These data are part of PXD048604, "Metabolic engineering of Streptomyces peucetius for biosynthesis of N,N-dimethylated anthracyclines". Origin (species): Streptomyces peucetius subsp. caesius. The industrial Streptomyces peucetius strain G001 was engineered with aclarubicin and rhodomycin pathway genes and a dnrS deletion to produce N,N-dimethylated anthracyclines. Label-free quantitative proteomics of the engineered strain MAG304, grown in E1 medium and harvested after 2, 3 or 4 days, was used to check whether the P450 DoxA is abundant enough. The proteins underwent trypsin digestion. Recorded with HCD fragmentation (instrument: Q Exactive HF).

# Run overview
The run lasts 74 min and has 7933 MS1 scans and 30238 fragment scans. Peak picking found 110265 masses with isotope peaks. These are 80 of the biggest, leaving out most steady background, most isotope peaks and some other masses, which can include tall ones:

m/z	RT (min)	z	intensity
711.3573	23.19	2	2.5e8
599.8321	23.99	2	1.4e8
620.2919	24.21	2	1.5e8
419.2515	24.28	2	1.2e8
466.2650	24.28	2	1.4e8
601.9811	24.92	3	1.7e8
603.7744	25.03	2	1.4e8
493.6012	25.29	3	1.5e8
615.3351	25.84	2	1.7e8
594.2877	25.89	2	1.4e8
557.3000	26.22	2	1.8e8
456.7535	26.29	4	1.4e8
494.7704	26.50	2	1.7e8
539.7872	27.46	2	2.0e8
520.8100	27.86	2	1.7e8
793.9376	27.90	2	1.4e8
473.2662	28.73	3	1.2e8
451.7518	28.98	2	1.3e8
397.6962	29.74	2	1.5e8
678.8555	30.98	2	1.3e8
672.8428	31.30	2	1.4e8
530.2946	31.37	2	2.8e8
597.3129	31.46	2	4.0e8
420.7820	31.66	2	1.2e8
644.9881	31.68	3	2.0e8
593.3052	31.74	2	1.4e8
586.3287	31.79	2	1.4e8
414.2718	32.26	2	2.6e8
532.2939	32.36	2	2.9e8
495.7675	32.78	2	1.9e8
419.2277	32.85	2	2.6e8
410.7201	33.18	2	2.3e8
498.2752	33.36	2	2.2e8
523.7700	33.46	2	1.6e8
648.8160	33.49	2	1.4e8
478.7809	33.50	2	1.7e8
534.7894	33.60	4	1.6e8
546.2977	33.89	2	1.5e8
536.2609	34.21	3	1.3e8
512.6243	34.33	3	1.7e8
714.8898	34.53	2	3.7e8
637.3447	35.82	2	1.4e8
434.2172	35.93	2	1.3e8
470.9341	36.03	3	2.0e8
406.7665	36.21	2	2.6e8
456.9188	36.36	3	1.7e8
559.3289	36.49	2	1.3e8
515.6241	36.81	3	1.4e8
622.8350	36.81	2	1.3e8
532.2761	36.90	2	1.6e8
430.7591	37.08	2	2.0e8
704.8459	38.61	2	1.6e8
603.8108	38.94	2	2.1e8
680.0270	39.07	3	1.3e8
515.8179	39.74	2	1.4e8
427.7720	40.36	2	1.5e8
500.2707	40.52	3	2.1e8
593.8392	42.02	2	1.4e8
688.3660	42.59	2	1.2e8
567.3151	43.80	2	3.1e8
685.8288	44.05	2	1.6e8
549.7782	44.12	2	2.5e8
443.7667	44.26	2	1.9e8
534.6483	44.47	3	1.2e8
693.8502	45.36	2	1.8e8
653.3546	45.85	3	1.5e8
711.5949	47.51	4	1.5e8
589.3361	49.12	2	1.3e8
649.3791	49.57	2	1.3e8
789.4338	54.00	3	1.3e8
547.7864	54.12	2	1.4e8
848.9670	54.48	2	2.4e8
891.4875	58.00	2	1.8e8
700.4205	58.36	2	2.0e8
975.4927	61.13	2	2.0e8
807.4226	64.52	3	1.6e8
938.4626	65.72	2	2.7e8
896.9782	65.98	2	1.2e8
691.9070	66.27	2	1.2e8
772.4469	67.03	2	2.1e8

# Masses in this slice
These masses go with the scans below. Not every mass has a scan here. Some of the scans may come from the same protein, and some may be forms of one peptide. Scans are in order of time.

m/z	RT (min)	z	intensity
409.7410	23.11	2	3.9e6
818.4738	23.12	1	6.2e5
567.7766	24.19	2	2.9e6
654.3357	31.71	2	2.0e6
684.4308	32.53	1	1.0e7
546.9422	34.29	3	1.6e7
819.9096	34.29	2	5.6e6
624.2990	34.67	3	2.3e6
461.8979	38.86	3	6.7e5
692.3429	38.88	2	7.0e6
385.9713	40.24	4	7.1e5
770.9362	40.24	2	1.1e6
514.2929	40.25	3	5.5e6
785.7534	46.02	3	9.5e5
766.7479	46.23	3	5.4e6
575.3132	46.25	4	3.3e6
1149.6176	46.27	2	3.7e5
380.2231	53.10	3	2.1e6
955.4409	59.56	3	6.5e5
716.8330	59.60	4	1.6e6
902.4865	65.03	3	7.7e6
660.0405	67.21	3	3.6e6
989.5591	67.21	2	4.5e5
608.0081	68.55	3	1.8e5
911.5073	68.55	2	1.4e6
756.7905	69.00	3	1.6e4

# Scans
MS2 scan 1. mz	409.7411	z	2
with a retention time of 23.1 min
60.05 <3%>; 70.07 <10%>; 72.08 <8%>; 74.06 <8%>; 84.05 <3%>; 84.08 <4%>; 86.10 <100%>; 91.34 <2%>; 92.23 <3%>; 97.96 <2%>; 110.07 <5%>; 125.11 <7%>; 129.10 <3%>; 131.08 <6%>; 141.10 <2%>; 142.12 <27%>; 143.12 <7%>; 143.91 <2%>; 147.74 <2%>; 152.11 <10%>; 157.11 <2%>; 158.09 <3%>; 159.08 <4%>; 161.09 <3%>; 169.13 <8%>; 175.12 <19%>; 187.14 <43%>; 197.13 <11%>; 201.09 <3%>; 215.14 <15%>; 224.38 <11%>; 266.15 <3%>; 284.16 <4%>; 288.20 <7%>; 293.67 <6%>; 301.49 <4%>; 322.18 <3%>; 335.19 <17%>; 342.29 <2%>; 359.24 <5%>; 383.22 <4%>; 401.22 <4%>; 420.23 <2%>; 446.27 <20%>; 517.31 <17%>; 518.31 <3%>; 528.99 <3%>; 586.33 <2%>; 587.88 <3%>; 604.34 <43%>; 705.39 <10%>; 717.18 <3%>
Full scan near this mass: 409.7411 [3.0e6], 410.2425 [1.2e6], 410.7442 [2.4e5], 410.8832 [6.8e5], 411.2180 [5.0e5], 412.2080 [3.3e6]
Assignments: 60.05: imm. S, 74.06: imm. T, 86.10: imm. L/I, 131.08: internal SA-CO, 157.11: y1-H2O, 158.09: y1-NH3, 159.08: internal SA, 175.12: y1, 187.14: a2, 197.13: b2-H2O, 215.14: b2, 284.16: b3-H2O, 288.20: y2, 293.67: y6-H2O++, 359.24: y3, 401.22: parent-NH3++, 446.27: y4, 517.31: y5, 586.33: y6-H2O, 604.34: y6, 705.39: y7
Likeliest peptide: LTSASALR
ID confidence: secure, 99%
Source protein: Zinc-dependent metalloprotease (OGH68_24310, A0ABY6IC29)

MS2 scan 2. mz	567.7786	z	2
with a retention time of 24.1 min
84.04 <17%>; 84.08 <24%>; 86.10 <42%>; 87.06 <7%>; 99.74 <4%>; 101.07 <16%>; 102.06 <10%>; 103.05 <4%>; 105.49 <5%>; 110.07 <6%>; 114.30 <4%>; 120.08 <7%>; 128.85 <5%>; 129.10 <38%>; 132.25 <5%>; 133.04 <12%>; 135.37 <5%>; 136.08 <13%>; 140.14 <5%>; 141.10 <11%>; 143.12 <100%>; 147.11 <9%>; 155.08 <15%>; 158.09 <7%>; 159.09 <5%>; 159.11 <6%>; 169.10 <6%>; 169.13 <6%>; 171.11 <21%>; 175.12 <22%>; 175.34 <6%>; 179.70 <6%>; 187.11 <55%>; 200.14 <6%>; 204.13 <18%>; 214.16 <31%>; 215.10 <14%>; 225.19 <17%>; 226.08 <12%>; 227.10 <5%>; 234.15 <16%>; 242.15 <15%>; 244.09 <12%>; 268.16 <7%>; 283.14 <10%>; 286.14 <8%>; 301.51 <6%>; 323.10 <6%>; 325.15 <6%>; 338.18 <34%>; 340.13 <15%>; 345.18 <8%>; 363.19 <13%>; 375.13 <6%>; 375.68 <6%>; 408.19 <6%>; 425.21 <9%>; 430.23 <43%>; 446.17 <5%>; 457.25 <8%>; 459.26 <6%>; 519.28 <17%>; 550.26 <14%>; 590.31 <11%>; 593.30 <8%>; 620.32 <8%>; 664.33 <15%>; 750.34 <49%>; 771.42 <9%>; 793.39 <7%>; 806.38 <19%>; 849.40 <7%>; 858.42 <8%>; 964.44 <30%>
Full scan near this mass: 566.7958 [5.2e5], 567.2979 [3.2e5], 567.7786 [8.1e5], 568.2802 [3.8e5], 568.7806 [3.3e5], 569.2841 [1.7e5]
Assignments: 84.04: imm. E-H2O, 84.08: imm. K-NH3, 86.10: imm. L/I, 87.06: imm. N, 102.06: a1, 129.10: y1-H2O, 136.08: imm. Y, 147.11: y1, 187.11: y2-NH3, 204.13: y2, 226.08: b2-H2O, 244.09: b2, 340.13: b3-H2O, 430.23: y4, 593.30: y5, 664.33: y6
Likeliest peptide: ENNIAYPEGK
ID confidence: secure, 99%

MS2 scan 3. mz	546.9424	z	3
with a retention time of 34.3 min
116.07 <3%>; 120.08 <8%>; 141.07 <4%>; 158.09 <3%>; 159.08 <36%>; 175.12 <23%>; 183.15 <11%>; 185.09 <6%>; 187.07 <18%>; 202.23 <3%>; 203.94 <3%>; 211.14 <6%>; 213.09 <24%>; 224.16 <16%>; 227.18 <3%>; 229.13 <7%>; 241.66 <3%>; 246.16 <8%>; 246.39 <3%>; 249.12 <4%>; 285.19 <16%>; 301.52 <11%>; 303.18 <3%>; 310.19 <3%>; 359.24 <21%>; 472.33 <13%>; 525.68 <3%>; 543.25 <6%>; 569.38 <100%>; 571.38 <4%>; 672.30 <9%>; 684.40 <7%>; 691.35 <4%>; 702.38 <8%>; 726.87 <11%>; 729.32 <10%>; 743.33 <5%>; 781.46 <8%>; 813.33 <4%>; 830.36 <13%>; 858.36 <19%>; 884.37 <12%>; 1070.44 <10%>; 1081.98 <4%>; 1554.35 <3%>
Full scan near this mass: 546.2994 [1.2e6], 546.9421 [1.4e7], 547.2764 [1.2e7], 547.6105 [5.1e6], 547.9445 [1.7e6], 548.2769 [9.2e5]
Assignments: 158.09: y1-NH3, 159.08: a2, 175.12: y1, 183.15: internal PL-CO, 185.09: internal PD-CO, 187.07: b2, 211.14: internal PL, 213.09: internal PD, 227.18: internal LL, 229.13: y2-NH3, 246.16: y2, 285.19: y5++, 359.24: y3, 472.33: y4, 543.25: b5, 569.38: y5, 684.40: y6, 691.35: y12++, 726.87: y13++, 729.32: b7, 781.46: y7, 830.36: a8, 858.36: b8, 1070.44: b10
Likeliest peptide: DAAERGEEPDPLLAR
ID confidence: secure, 99%
Source protein: Phosphoenolpyruvate carboxylase (ppc, A0ABY6I6E5)

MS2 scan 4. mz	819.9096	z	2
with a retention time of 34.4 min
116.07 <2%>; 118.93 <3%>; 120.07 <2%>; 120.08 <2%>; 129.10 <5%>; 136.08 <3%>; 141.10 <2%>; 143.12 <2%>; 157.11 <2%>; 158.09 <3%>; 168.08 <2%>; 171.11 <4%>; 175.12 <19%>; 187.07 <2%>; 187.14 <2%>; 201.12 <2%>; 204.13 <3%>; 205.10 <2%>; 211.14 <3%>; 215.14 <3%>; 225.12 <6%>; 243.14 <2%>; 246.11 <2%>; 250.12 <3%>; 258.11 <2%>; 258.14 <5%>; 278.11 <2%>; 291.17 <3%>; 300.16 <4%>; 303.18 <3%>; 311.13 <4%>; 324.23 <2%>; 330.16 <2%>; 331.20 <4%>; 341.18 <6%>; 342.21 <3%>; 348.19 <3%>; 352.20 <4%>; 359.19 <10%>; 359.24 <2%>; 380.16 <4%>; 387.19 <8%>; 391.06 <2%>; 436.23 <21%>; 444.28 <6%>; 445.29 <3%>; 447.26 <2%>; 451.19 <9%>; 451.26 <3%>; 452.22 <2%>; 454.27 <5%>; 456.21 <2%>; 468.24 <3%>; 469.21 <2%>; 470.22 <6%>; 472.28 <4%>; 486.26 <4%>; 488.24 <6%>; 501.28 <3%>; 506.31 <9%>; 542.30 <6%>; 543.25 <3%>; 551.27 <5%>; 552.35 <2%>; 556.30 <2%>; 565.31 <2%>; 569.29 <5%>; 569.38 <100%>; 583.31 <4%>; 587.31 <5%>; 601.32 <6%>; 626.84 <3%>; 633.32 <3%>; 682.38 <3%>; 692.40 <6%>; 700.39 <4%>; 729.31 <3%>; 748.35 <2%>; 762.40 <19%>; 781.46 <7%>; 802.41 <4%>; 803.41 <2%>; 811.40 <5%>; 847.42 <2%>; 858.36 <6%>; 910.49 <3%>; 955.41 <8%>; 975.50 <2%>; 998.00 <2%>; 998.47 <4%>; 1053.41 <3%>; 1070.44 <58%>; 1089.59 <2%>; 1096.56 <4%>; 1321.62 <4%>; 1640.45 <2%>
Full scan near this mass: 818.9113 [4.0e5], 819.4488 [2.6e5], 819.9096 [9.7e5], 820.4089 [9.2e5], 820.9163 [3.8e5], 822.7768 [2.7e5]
Same neutral mass as scan 3, in a different charge state and at about the same time. The peaks in common include that scan's b5, b7, b8, b10, y1, y3, y5 and y7.
Assignments: 157.11: y1-H2O, 158.09: y1-NH3, 175.12: y1, 187.07: b2, 211.14: internal PL, 258.11: b3, 324.23: internal PLL, 359.24: y3, 469.21: b9-H2O++, 543.25: b5, 552.35: y5-NH3, 569.38: y5, 626.84: y11++, 729.31: b7, 762.40: y14++, 781.46: y7, 811.40: parent-NH3++, 858.36: b8, 910.49: y8, 955.41: b9, 1053.41: b10-NH3, 1070.44: b10, 1096.56: y10
Likeliest peptide: DAAERGEEPDPLLAR
ID confidence: secure, 99%
Source protein: Phosphoenolpyruvate carboxylase (ppc, A0ABY6I6E5)

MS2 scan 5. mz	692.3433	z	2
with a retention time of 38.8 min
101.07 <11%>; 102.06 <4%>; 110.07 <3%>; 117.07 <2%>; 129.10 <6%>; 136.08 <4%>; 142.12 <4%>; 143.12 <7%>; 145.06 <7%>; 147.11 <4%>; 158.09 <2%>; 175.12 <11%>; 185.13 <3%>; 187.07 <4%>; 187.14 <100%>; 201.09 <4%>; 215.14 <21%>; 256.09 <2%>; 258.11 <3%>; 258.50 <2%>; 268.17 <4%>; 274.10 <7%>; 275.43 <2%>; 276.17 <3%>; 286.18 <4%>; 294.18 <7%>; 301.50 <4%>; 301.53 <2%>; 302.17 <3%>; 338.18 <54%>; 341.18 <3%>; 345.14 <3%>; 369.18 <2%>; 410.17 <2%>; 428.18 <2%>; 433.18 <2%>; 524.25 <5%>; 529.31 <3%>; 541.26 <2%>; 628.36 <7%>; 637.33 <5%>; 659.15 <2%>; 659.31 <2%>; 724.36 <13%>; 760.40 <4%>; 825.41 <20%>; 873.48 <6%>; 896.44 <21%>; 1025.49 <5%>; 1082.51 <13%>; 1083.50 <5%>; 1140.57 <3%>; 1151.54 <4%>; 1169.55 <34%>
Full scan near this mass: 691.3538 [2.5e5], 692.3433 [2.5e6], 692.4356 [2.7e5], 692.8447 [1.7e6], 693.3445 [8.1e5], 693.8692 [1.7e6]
Assignments: 102.06: imm. E, 117.07: internal SG-CO, 136.08: imm. Y, 145.06: internal SG, 158.09: y1-NH3, 175.12: y1, 185.13: internal LA, 187.07: internal GE, 187.14: a2, 201.09: internal EA, 215.14: b2, 256.09: internal SGE-H2O, 258.11: internal GEA, 274.10: internal SGE, 302.17: b3, 338.18: y2, 341.18: b4-H2O, 345.14: internal SGEA, 524.25: y4, 541.26: b6-H2O, 637.33: y5, 724.36: y6, 825.41: y7, 896.44: y8, 1025.49: y9, 1082.51: y10, 1151.54: y11-H2O, 1169.55: y11
Likeliest peptide: TLSGEATSLADYR
ID confidence: secure, 99%

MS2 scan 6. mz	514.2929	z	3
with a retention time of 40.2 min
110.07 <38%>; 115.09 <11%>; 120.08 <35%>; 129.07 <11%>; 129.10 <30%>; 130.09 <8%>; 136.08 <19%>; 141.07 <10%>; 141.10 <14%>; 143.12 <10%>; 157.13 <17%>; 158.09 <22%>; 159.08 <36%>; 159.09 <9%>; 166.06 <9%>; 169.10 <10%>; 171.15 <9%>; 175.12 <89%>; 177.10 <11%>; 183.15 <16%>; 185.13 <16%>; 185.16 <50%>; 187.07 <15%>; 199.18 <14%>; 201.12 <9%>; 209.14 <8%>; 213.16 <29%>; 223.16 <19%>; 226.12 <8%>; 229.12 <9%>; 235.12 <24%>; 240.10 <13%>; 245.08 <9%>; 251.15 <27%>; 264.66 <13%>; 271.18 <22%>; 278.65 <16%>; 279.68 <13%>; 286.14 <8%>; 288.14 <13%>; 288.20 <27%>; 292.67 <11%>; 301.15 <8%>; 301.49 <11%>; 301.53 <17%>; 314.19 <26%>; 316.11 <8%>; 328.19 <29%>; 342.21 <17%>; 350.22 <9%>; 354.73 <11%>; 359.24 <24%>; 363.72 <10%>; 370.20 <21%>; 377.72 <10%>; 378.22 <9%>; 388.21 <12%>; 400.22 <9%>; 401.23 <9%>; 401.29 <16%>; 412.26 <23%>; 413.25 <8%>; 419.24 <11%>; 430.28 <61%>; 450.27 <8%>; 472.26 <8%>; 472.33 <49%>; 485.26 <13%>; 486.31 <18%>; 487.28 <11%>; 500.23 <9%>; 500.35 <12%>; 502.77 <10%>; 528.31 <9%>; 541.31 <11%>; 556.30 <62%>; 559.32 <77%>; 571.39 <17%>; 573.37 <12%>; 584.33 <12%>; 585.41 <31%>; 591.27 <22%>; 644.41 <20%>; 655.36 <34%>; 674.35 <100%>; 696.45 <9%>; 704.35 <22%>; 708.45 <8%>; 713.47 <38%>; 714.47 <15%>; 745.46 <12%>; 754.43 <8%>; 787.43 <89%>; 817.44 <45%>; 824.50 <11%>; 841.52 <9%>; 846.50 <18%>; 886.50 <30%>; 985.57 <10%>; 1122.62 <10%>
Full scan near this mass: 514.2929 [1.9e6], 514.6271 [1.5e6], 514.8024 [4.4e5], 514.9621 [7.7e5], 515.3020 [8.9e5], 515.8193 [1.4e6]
Assignments: 110.07: imm. H, 141.10: a2, 157.13: internal AL-CO, 158.09: y1-NH3, 169.10: b2, 175.12: y1, 185.13: internal AL, 185.16: internal VL-CO, 201.12: internal LD-CO, 213.16: internal VL, 223.16: internal HL-CO, 229.12: internal LD, 235.12: internal PH, 245.08: internal DE, 251.15: internal HL, 271.18: y2-NH3, 278.65: b5++, 288.14: b3-H2O, 288.20: y2, 316.11: internal DEA, 328.19: b6++, 342.21: y3-NH3, 350.22: internal LHV, 359.24: y3, 377.72: b7++, 388.21: internal HLH, 401.23: b4-H2O, 413.25: y4-NH3, 419.24: b4, 430.28: y4, 487.28: internal HLHV, 528.31: a5, 541.31: y5-H2O, 556.30: b5, 559.32: y5, 584.33: internal PHLHV, 655.36: b6, 674.35: y6, 754.43: b7, 787.43: y7, 886.50: y8, 985.57: y9, 1122.62: y10
Likeliest peptide: APHLHVVLDEAALR
ID confidence: secure, 99%

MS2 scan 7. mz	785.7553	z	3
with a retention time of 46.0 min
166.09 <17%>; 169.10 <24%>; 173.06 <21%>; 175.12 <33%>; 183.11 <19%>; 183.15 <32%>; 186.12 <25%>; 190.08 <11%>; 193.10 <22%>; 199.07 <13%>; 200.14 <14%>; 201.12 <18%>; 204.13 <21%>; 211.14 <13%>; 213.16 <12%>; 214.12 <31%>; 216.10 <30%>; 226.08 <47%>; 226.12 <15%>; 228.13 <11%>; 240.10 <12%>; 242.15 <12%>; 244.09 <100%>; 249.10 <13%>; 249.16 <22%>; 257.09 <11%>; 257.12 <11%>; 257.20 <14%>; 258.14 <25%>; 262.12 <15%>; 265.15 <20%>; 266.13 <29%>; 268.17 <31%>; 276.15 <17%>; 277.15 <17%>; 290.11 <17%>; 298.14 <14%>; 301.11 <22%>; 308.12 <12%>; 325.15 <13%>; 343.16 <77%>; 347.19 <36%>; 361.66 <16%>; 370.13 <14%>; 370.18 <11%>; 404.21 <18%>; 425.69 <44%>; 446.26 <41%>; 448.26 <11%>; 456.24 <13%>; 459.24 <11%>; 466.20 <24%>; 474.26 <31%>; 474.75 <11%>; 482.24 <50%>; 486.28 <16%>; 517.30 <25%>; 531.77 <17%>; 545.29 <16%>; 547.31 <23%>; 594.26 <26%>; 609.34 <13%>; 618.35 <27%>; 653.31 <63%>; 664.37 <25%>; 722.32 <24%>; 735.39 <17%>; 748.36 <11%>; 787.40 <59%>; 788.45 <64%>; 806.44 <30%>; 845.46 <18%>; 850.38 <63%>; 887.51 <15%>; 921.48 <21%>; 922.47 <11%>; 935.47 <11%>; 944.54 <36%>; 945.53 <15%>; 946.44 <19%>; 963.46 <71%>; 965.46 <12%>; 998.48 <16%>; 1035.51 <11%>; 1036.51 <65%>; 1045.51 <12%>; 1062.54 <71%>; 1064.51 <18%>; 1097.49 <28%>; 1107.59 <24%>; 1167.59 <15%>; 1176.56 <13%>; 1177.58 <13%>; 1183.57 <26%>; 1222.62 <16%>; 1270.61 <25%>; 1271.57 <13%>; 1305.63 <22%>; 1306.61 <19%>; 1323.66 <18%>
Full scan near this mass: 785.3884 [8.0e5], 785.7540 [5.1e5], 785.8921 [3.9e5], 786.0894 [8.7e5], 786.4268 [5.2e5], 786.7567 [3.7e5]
Assignments: 186.12: b1, 257.20: a2, 258.14: y2-H2O, 265.15: y5-H2O++, 268.17: b2-NH3, 276.15: y2, 347.19: y3, 446.26: y4, 448.26: b3, 545.29: y11-H2O++, 547.31: y5, 618.35: y6, 788.45: y8, 887.51: y9, 944.54: y10, 1107.59: y11, 1222.62: y12, 1323.66: y13
Likeliest peptide: [+57.0215]-KVYLIDDKTDYGVGLATVAEK
ID confidence: uncertain, 45%
Not ruled out: K[+57.0215]VYLIDDKTDYGVGLATVAEK (uncertain, 40%)

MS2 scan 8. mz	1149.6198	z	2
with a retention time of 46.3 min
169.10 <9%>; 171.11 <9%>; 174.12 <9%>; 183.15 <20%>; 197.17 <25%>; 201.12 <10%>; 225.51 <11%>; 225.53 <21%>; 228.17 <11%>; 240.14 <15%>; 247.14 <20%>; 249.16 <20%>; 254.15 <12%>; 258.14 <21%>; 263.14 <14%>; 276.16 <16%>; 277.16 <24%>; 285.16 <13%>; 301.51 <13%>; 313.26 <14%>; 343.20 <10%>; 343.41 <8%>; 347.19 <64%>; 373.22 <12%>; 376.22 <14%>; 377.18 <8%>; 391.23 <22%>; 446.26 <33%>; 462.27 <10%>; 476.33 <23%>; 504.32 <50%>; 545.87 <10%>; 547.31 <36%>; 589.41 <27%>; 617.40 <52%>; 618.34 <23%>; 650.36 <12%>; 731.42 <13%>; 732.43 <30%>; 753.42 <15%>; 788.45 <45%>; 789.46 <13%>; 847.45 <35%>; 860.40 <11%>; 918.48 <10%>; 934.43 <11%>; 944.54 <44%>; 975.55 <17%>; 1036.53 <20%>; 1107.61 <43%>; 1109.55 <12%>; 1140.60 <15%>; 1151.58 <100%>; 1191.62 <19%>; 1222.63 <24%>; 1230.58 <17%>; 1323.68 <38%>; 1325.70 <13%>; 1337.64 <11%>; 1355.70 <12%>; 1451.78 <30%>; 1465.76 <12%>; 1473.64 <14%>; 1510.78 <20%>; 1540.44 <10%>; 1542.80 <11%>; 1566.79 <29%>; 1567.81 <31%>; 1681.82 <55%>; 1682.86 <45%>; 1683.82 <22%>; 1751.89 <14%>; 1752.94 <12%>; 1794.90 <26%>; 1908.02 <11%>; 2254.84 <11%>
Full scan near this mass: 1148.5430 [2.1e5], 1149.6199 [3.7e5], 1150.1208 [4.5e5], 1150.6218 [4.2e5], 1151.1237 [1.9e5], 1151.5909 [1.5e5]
Assignments: 171.11: internal GL, 201.12: internal TV, 228.17: b2, 249.16: internal YL-CO, 258.14: y2-H2O, 263.14: internal VY, 276.16: y2, 277.16: internal YL, 343.20: internal GLAT, 347.19: y3, 373.22: b3-H2O, 376.22: internal VYL, 377.18: internal YGVG, 391.23: b3, 446.26: y4, 476.33: a4, 504.32: b4, 547.31: y5, 589.41: a5, 617.40: b5, 618.34: y6, 731.42: y7, 732.43: b6, 788.45: y8, 847.45: b7, 918.48: b17-NH3++, 944.54: y10, 975.55: b8, 1107.61: y11, 1140.60: parent-H2O++, 1191.62: b10, 1222.63: y12, 1323.68: y13, 1337.64: b11-NH3, 1451.78: y14, 1510.78: b13, 1566.79: y15, 1567.81: b14, 1681.82: y16, 1794.90: y17, 1908.02: y18
Likeliest peptide: KVYLIDDKTDYGVGLATVAEK
ID confidence: secure, 99%

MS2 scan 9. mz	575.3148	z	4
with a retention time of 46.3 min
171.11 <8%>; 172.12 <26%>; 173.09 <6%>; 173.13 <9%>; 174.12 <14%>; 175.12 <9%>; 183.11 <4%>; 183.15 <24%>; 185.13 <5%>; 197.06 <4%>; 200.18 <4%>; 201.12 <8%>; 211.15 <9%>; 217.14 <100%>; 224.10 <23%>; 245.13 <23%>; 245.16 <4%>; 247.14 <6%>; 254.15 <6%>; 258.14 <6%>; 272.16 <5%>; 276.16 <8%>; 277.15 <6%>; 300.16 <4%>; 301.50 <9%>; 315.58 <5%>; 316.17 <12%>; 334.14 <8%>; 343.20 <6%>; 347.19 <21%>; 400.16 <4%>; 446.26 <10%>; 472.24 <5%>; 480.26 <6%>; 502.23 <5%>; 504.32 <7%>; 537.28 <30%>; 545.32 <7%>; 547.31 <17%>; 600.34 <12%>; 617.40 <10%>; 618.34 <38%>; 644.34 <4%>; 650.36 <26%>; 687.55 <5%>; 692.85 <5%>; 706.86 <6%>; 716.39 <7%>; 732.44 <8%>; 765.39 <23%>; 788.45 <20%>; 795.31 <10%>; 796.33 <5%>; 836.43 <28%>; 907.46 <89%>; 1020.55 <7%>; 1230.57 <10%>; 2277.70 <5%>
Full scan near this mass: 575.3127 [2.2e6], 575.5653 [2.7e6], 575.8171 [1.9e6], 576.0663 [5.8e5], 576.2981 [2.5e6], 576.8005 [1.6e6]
The same neutral mass as scan 8, at another charge and at about the same time. Recurring here: scan 8's b5, b6, y2, y3, y4, y5, y6 and y8.
Assignments: 200.18: a2, 211.15: b2-NH3, 254.15: internal ATV-H2O, 258.14: y2-H2O, 272.16: internal ATV, 276.16: y2, 300.16: internal VAE, 343.20: internal GLAT, 347.19: y3, 446.26: y4, 472.24: internal IDDK, 504.32: b4, 547.31: y5, 600.34: y6-H2O, 617.40: b5, 618.34: y6, 732.44: b6, 788.45: y8
Likeliest peptide: KVYLIDDKTDYGVGLATVAEK
ID confidence: probable, 90%

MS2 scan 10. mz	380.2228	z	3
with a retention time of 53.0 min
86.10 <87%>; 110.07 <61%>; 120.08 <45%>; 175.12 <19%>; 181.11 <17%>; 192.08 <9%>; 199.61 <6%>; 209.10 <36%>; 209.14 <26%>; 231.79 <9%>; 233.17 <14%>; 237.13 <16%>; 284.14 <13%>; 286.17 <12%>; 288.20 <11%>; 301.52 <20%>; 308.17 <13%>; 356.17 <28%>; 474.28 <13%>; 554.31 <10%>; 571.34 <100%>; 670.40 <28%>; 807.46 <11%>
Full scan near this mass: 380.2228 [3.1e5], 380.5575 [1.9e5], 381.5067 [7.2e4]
Assignments: 86.10: imm. L/I, 110.07: imm. H, 120.08: imm. F, 175.12: y1, 181.11: internal AH-CO, 209.10: internal AH, 209.14: internal HV-CO, 233.17: a2, 237.13: internal HV, 284.14: internal PW, 286.17: y4++, 288.20: y2, 308.17: internal AHV, 356.17: internal FAH, 474.28: y3, 554.31: y4-NH3, 571.34: y4, 670.40: y5, 807.46: y6
Likeliest peptide: LFAHVPWLR
ID confidence: secure, 99%
Source protein: Zinc-dependent metalloprotease (OGH68_24310, A0ABY6IC29)

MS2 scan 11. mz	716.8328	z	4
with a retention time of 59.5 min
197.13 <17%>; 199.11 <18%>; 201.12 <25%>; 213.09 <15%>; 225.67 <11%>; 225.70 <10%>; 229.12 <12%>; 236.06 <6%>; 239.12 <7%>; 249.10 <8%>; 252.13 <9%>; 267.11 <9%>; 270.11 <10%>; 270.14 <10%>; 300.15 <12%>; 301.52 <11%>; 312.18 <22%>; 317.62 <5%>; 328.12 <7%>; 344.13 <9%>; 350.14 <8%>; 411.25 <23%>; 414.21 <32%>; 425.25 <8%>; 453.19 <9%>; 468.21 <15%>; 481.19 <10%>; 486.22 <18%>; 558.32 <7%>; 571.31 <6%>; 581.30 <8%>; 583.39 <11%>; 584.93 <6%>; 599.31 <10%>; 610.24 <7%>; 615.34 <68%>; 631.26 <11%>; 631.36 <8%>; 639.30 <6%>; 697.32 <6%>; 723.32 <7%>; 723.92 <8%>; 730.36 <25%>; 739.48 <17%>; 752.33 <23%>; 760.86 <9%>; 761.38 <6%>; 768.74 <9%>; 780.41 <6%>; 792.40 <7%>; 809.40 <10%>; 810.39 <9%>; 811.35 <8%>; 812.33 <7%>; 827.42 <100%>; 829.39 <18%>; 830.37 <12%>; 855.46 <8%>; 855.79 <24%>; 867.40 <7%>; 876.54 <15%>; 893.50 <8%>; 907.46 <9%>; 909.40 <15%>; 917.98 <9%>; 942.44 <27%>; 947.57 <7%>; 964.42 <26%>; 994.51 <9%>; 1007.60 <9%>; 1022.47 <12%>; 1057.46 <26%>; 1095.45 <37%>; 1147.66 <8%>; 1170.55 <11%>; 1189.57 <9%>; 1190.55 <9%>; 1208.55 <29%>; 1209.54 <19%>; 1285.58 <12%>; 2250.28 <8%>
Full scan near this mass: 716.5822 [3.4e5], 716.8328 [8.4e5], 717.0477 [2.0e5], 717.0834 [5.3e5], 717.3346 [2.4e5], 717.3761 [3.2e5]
Assignments: 199.11: internal PT, 201.12: internal DL-CO, 213.09: internal PD, 229.12: internal DL, 239.12: internal EH-CO, 249.10: internal EH-H2O, 252.13: internal PTA-H2O, 267.11: internal EH, 270.11: internal PDG, 270.14: internal PTA, 300.15: b3, 312.18: y2, 328.12: internal DDP, 350.14: internal HPD, 411.25: y3, 414.21: y7++, 453.19: internal WEH, 481.19: internal HPDM, 486.22: internal PTATD, 558.32: y4, 615.34: y5, 730.36: y6, 752.33: b6, 809.40: y7-H2O, 810.39: y7-NH3, 827.42: y7, 942.44: y8, 964.42: b8, 1057.46: y9, 1095.45: b9, 1170.55: y10, 1208.55: b10, 1285.58: y11
Likeliest peptide: DALWEHPDMLPTATDLDDPDGFVHR selected as M+1
ID confidence: secure, 99%
Source protein: Zinc-dependent metalloprotease (OGH68_24310, A0ABY6IC29)

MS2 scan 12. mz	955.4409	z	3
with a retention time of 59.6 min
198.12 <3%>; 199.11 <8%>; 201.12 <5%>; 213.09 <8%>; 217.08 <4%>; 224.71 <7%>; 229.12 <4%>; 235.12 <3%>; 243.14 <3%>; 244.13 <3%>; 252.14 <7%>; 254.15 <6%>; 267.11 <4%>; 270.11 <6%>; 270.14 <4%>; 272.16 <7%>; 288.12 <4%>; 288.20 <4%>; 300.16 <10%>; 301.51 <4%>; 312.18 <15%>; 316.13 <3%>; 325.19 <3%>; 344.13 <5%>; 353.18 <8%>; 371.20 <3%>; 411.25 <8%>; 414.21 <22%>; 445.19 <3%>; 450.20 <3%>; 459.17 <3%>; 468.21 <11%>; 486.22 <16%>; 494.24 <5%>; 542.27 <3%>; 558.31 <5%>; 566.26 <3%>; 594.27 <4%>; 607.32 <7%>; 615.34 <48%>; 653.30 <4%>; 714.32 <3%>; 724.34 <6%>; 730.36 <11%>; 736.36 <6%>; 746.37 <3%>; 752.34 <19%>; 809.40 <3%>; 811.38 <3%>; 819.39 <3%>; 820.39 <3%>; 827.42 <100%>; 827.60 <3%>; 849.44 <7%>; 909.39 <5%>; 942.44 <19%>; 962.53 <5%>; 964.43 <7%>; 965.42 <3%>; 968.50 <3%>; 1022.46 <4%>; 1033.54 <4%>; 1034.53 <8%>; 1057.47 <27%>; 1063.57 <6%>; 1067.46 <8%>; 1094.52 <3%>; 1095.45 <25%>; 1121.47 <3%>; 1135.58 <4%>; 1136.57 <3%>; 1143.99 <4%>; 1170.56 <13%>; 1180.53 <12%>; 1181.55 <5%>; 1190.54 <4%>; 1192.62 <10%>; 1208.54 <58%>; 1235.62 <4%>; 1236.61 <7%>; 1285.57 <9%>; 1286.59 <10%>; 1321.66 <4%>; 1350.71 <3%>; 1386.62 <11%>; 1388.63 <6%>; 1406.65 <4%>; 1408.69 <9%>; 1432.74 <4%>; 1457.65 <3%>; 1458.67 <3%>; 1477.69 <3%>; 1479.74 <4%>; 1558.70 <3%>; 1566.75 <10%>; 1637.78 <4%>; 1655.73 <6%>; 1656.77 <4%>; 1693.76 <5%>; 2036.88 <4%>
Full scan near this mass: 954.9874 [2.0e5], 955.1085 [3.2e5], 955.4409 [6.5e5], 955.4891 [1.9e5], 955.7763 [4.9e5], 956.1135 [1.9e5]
Assignments: 199.11: internal PT, 201.12: internal DL-CO, 213.09: internal PD, 217.08: internal TD, 229.12: internal DL, 235.12: internal HP, 252.14: internal PTA-H2O, 267.11: internal EH, 270.11: internal PDG, 270.14: internal PTA, 272.16: a3, 288.12: internal ATD, 300.16: b3, 312.18: y2, 316.13: internal WE, 344.13: internal PDM, 411.25: y3, 414.21: y7++, 445.19: internal TDLD, 459.17: internal DLDD, 486.22: internal PTATD, 558.31: y4, 615.34: y5, 653.30: b11++, 724.34: a6, 730.36: y6, 752.34: b6, 809.40: y7-H2O, 819.39: y15-H2O++, 827.42: y7, 942.44: y8, 964.43: b8, 1057.47: y9, 1067.46: b19++, 1095.45: b9, 1170.56: y10, 1180.53: y21-H2O++, 1190.54: b10-H2O, 1208.54: b10, 1285.57: y11, 1286.59: y11 13C, 1386.62: y12, 1388.63: b12-H2O, 1406.65: b12, 1457.65: y13, 1477.69: b13, 1558.70: y14, 1637.78: y15-H2O, 1693.76: b15, 2036.88: b18
Likeliest peptide: DALWEHPDMLPTATDLDDPDGFVHR selected as M+1
ID confidence: secure, 98%
Source protein: Zinc-dependent metalloprotease (OGH68_24310, A0ABY6IC29)

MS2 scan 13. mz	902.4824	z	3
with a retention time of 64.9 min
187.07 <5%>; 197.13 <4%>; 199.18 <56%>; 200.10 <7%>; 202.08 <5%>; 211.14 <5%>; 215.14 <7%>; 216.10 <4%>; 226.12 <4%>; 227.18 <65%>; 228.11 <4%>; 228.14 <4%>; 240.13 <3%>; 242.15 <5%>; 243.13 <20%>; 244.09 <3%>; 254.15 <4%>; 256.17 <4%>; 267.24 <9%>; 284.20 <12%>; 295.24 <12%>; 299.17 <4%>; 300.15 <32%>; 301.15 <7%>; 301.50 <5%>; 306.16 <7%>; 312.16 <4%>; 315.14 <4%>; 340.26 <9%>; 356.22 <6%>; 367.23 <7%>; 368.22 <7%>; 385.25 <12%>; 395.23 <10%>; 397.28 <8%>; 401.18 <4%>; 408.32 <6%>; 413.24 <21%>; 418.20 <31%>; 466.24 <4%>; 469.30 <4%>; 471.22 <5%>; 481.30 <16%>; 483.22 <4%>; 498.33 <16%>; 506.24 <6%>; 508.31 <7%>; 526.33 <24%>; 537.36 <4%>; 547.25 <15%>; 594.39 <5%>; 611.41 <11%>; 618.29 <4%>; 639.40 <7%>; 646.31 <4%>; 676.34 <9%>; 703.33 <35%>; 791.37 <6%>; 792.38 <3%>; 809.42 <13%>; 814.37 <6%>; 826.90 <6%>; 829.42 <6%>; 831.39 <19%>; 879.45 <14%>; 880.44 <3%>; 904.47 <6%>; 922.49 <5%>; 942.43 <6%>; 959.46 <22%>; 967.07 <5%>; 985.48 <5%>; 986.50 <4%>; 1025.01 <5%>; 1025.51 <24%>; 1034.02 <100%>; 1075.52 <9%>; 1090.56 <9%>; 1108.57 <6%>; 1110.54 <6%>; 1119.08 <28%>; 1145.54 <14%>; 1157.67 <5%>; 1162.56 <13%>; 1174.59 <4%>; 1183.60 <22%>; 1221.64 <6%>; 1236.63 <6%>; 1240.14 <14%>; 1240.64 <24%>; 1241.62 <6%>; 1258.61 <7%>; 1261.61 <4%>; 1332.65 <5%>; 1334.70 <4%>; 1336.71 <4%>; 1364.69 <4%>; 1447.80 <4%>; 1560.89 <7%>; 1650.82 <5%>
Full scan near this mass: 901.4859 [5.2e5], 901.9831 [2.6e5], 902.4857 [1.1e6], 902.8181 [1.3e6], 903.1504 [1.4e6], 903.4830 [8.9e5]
Assignments: 187.07: internal EG, 197.13: internal IT-H2O, 199.18: a2, 211.14: internal LP, 215.14: internal IT, 227.18: b2, 243.13: internal LE, 244.09: internal EGG, 300.15: internal LEG, 315.14: y6-NH3++, 340.26: b3, 356.22: internal LLE, 401.18: y4-NH3, 413.24: internal LLEG, 418.20: y4, 466.24: internal PPDR, 469.30: b4, 471.22: y9-H2O++, 498.33: a5, 508.31: b5-H2O, 526.33: b5, 547.25: y5, 611.41: a6, 639.40: b6, 646.31: y6, 703.33: y7, 792.38: y14-H2O++, 814.37: y8-NH3, 831.39: y8, 879.45: y15++, 942.43: y9-NH3, 959.46: y9, 985.48: y17++, 1025.01: y18-H2O++, 1025.51: y18-NH3++, 1034.02: y18++, 1090.56: y19++, 1110.54: y20-NH3++, 1119.08: y20++, 1145.54: y10, 1174.59: y21-H2O++, 1183.60: y21++, 1240.14: y22++, 1240.64: y22++ 13C, 1258.61: y11, 1447.80: b13, 1560.89: b14
Likeliest peptide: LLLEGLPPDRITELWQQGVEGGER
ID confidence: secure, 99%

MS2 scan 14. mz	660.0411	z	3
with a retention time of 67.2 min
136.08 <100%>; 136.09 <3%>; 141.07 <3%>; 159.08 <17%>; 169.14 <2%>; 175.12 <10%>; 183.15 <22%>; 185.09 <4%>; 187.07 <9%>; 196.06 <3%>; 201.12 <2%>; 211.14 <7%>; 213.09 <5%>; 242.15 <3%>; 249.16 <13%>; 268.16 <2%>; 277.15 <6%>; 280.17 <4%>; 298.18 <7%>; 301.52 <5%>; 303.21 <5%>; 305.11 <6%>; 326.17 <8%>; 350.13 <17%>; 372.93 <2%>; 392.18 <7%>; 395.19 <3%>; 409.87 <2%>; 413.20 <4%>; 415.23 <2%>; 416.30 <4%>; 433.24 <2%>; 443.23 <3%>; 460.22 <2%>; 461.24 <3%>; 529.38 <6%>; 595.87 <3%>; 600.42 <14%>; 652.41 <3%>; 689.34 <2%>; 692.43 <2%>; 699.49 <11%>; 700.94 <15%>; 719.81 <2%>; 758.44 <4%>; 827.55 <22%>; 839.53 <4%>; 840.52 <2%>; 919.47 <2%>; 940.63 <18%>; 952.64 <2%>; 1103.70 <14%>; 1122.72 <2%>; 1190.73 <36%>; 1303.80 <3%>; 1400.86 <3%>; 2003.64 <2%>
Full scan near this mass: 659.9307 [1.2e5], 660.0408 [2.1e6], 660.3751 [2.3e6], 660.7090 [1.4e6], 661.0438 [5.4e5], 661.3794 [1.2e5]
Assignments: 136.08: imm. Y, 159.08: a2, 175.12: y1, 183.15: internal PI-CO, 185.09: internal DP-CO, 187.07: b2, 201.12: internal IS, 211.14: internal PI, 213.09: internal DP, 242.15: internal LQ, 249.16: internal YL-CO, 277.15: internal YL, 280.17: internal PIS-H2O, 298.18: internal PIS, 303.21: y2, 326.17: internal LDP, 350.13: b3, 392.18: internal YLD, 416.30: y3, 461.24: internal PISY, 529.38: y4, 595.87: y10++, 600.42: y5, 652.41: y11++, 699.49: y6, 700.94: y12++, 758.44: y13++, 827.55: y7, 940.63: y8, 1103.70: y9, 1190.73: y10, 1303.80: y11, 1400.86: y12
Likeliest peptide: DAYLDPISYLQVALLKR
ID confidence: secure, 99%
Source protein: Phosphoenolpyruvate carboxylase (ppc, A0ABY6I6E5)

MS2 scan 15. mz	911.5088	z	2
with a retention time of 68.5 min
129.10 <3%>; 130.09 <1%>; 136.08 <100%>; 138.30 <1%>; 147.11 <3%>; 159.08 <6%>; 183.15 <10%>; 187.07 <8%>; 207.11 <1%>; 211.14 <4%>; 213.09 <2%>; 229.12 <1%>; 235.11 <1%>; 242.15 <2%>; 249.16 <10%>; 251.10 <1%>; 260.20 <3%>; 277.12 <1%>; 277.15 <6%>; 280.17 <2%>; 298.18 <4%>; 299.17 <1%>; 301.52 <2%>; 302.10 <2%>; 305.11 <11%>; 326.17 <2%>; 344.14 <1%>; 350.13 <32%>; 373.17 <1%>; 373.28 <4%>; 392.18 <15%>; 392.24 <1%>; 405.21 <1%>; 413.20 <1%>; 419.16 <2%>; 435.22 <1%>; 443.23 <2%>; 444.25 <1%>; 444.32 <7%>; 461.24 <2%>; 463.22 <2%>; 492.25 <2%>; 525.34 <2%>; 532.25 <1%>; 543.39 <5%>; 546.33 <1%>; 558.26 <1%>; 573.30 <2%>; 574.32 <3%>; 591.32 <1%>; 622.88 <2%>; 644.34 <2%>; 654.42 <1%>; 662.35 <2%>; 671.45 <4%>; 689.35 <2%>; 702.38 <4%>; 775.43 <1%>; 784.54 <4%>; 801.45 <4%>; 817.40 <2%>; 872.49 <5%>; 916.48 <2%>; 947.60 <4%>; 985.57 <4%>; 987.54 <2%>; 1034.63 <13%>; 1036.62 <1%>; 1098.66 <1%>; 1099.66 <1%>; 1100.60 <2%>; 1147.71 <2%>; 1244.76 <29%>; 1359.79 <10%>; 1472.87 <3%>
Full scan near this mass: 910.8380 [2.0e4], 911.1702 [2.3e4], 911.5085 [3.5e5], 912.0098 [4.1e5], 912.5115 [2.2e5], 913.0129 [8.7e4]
Compared with scan 14, the neutral mass is about 156.10 Da lighter. The peaks in common include scan 14's b2 and b3. Moved by the same mass: scan 14's y2 to 147.11 (y1 here), y3 to 260.20 (y2 here), y4 to 373.28 (y3 here), y5 to 444.32 (y4 here), y6 to 543.39 (y5 here).
Assignments: 129.10: y1-H2O, 130.09: y1-NH3, 136.08: imm. Y, 147.11: y1, 159.08: a2, 183.15: internal PI-CO, 187.07: b2, 207.11: internal AY-CO, 211.14: internal PI, 213.09: internal DP, 229.12: internal LD, 235.11: internal AY, 242.15: internal LQ, 249.16: internal YL-CO, 251.10: internal SY, 260.20: y2, 277.15: internal YL, 280.17: internal PIS-H2O, 298.18: internal PIS, 326.17: internal LDP, 350.13: b3, 373.28: y3, 392.18: internal YLD, 405.21: internal YLQ, 413.20: internal DPIS, 435.22: a4, 444.32: y4, 461.24: internal PISY, 463.22: b4, 492.25: internal SYLQ, 543.39: y5, 574.32: internal PISYL, 622.88: y11++, 654.42: y6-NH3, 671.45: y6, 702.38: internal PISYLQ, 784.54: y7, 947.60: y8, 1034.63: y9, 1147.71: y10, 1244.76: y11, 1359.79: y12, 1472.87: y13
Likeliest peptide: DAYLDPISYLQVALLK
ID confidence: secure, 99%
Source protein: Phosphoenolpyruvate carboxylase (ppc, A0ABY6I6E5)

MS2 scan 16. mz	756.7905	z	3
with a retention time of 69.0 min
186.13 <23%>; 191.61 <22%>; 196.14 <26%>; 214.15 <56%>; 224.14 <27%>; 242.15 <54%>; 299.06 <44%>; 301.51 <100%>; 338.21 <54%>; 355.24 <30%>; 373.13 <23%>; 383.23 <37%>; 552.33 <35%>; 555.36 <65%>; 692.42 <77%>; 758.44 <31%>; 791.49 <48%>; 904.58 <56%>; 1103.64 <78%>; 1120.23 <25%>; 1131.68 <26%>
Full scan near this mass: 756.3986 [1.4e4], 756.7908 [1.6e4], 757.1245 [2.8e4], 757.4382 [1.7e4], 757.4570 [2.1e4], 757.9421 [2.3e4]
Assignments: 214.15: a2, 224.14: b2-H2O, 242.15: b2, 338.21: b3-NH3, 355.24: b3, 555.36: y5, 692.42: y6, 791.49: y7, 904.58: y8
Likeliest peptide: QLLAAGLLDELNLLVHPIAVR
ID confidence: probable, 90%

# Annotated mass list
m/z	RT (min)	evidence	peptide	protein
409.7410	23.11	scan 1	LTSASALR	Zinc-dependent metalloprotease (A0ABY6IC29)
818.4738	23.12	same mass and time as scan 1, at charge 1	LTSASALR	Zinc-dependent metalloprotease (A0ABY6IC29)
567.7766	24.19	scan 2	ENNIAYPEGK	-
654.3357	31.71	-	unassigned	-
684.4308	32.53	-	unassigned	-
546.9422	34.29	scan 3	DAAERGEEPDPLLAR	ppc
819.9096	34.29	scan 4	DAAERGEEPDPLLAR	ppc
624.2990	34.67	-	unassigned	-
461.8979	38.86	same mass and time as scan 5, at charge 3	TLSGEATSLADYR	-
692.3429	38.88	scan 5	TLSGEATSLADYR	-
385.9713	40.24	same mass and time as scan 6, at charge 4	APHLHVVLDEAALR	-
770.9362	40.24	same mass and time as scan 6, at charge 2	APHLHVVLDEAALR	-
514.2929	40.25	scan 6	APHLHVVLDEAALR	-
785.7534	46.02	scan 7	[+57.0215]-KVYLIDDKTDYGVGLATVAEK (site uncertain)	-
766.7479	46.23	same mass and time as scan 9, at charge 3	KVYLIDDKTDYGVGLATVAEK	-
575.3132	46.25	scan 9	KVYLIDDKTDYGVGLATVAEK	-
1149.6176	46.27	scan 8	KVYLIDDKTDYGVGLATVAEK	-
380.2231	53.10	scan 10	LFAHVPWLR	Zinc-dependent metalloprotease (A0ABY6IC29)
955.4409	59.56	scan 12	DALWEHPDMLPTATDLDDPDGFVHR selected as M+1	Zinc-dependent metalloprotease (A0ABY6IC29)
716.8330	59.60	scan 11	DALWEHPDMLPTATDLDDPDGFVHR selected as M+1	Zinc-dependent metalloprotease (A0ABY6IC29)
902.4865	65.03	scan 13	LLLEGLPPDRITELWQQGVEGGER	-
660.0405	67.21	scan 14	DAYLDPISYLQVALLKR	ppc
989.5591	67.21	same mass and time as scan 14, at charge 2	DAYLDPISYLQVALLKR	ppc
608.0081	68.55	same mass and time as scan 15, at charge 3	DAYLDPISYLQVALLK	ppc
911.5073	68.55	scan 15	DAYLDPISYLQVALLK	ppc
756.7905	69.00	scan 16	QLLAAGLLDELNLLVHPIAVR	-

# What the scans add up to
- Scans 1, 10, 11 and 12: 3 peptides of Zinc-dependent metalloprotease (OGH68_24310, A0ABY6IC29). These scans cover residues 263-271, 354-361 and 411-435 of its 484 residues.
- Scans 3, 4, 14 and 15: 3 peptides of Phosphoenolpyruvate carboxylase (ppc, A0ABY6I6E5). These scans cover residues 859-875 and 878-892 of its 909 residues.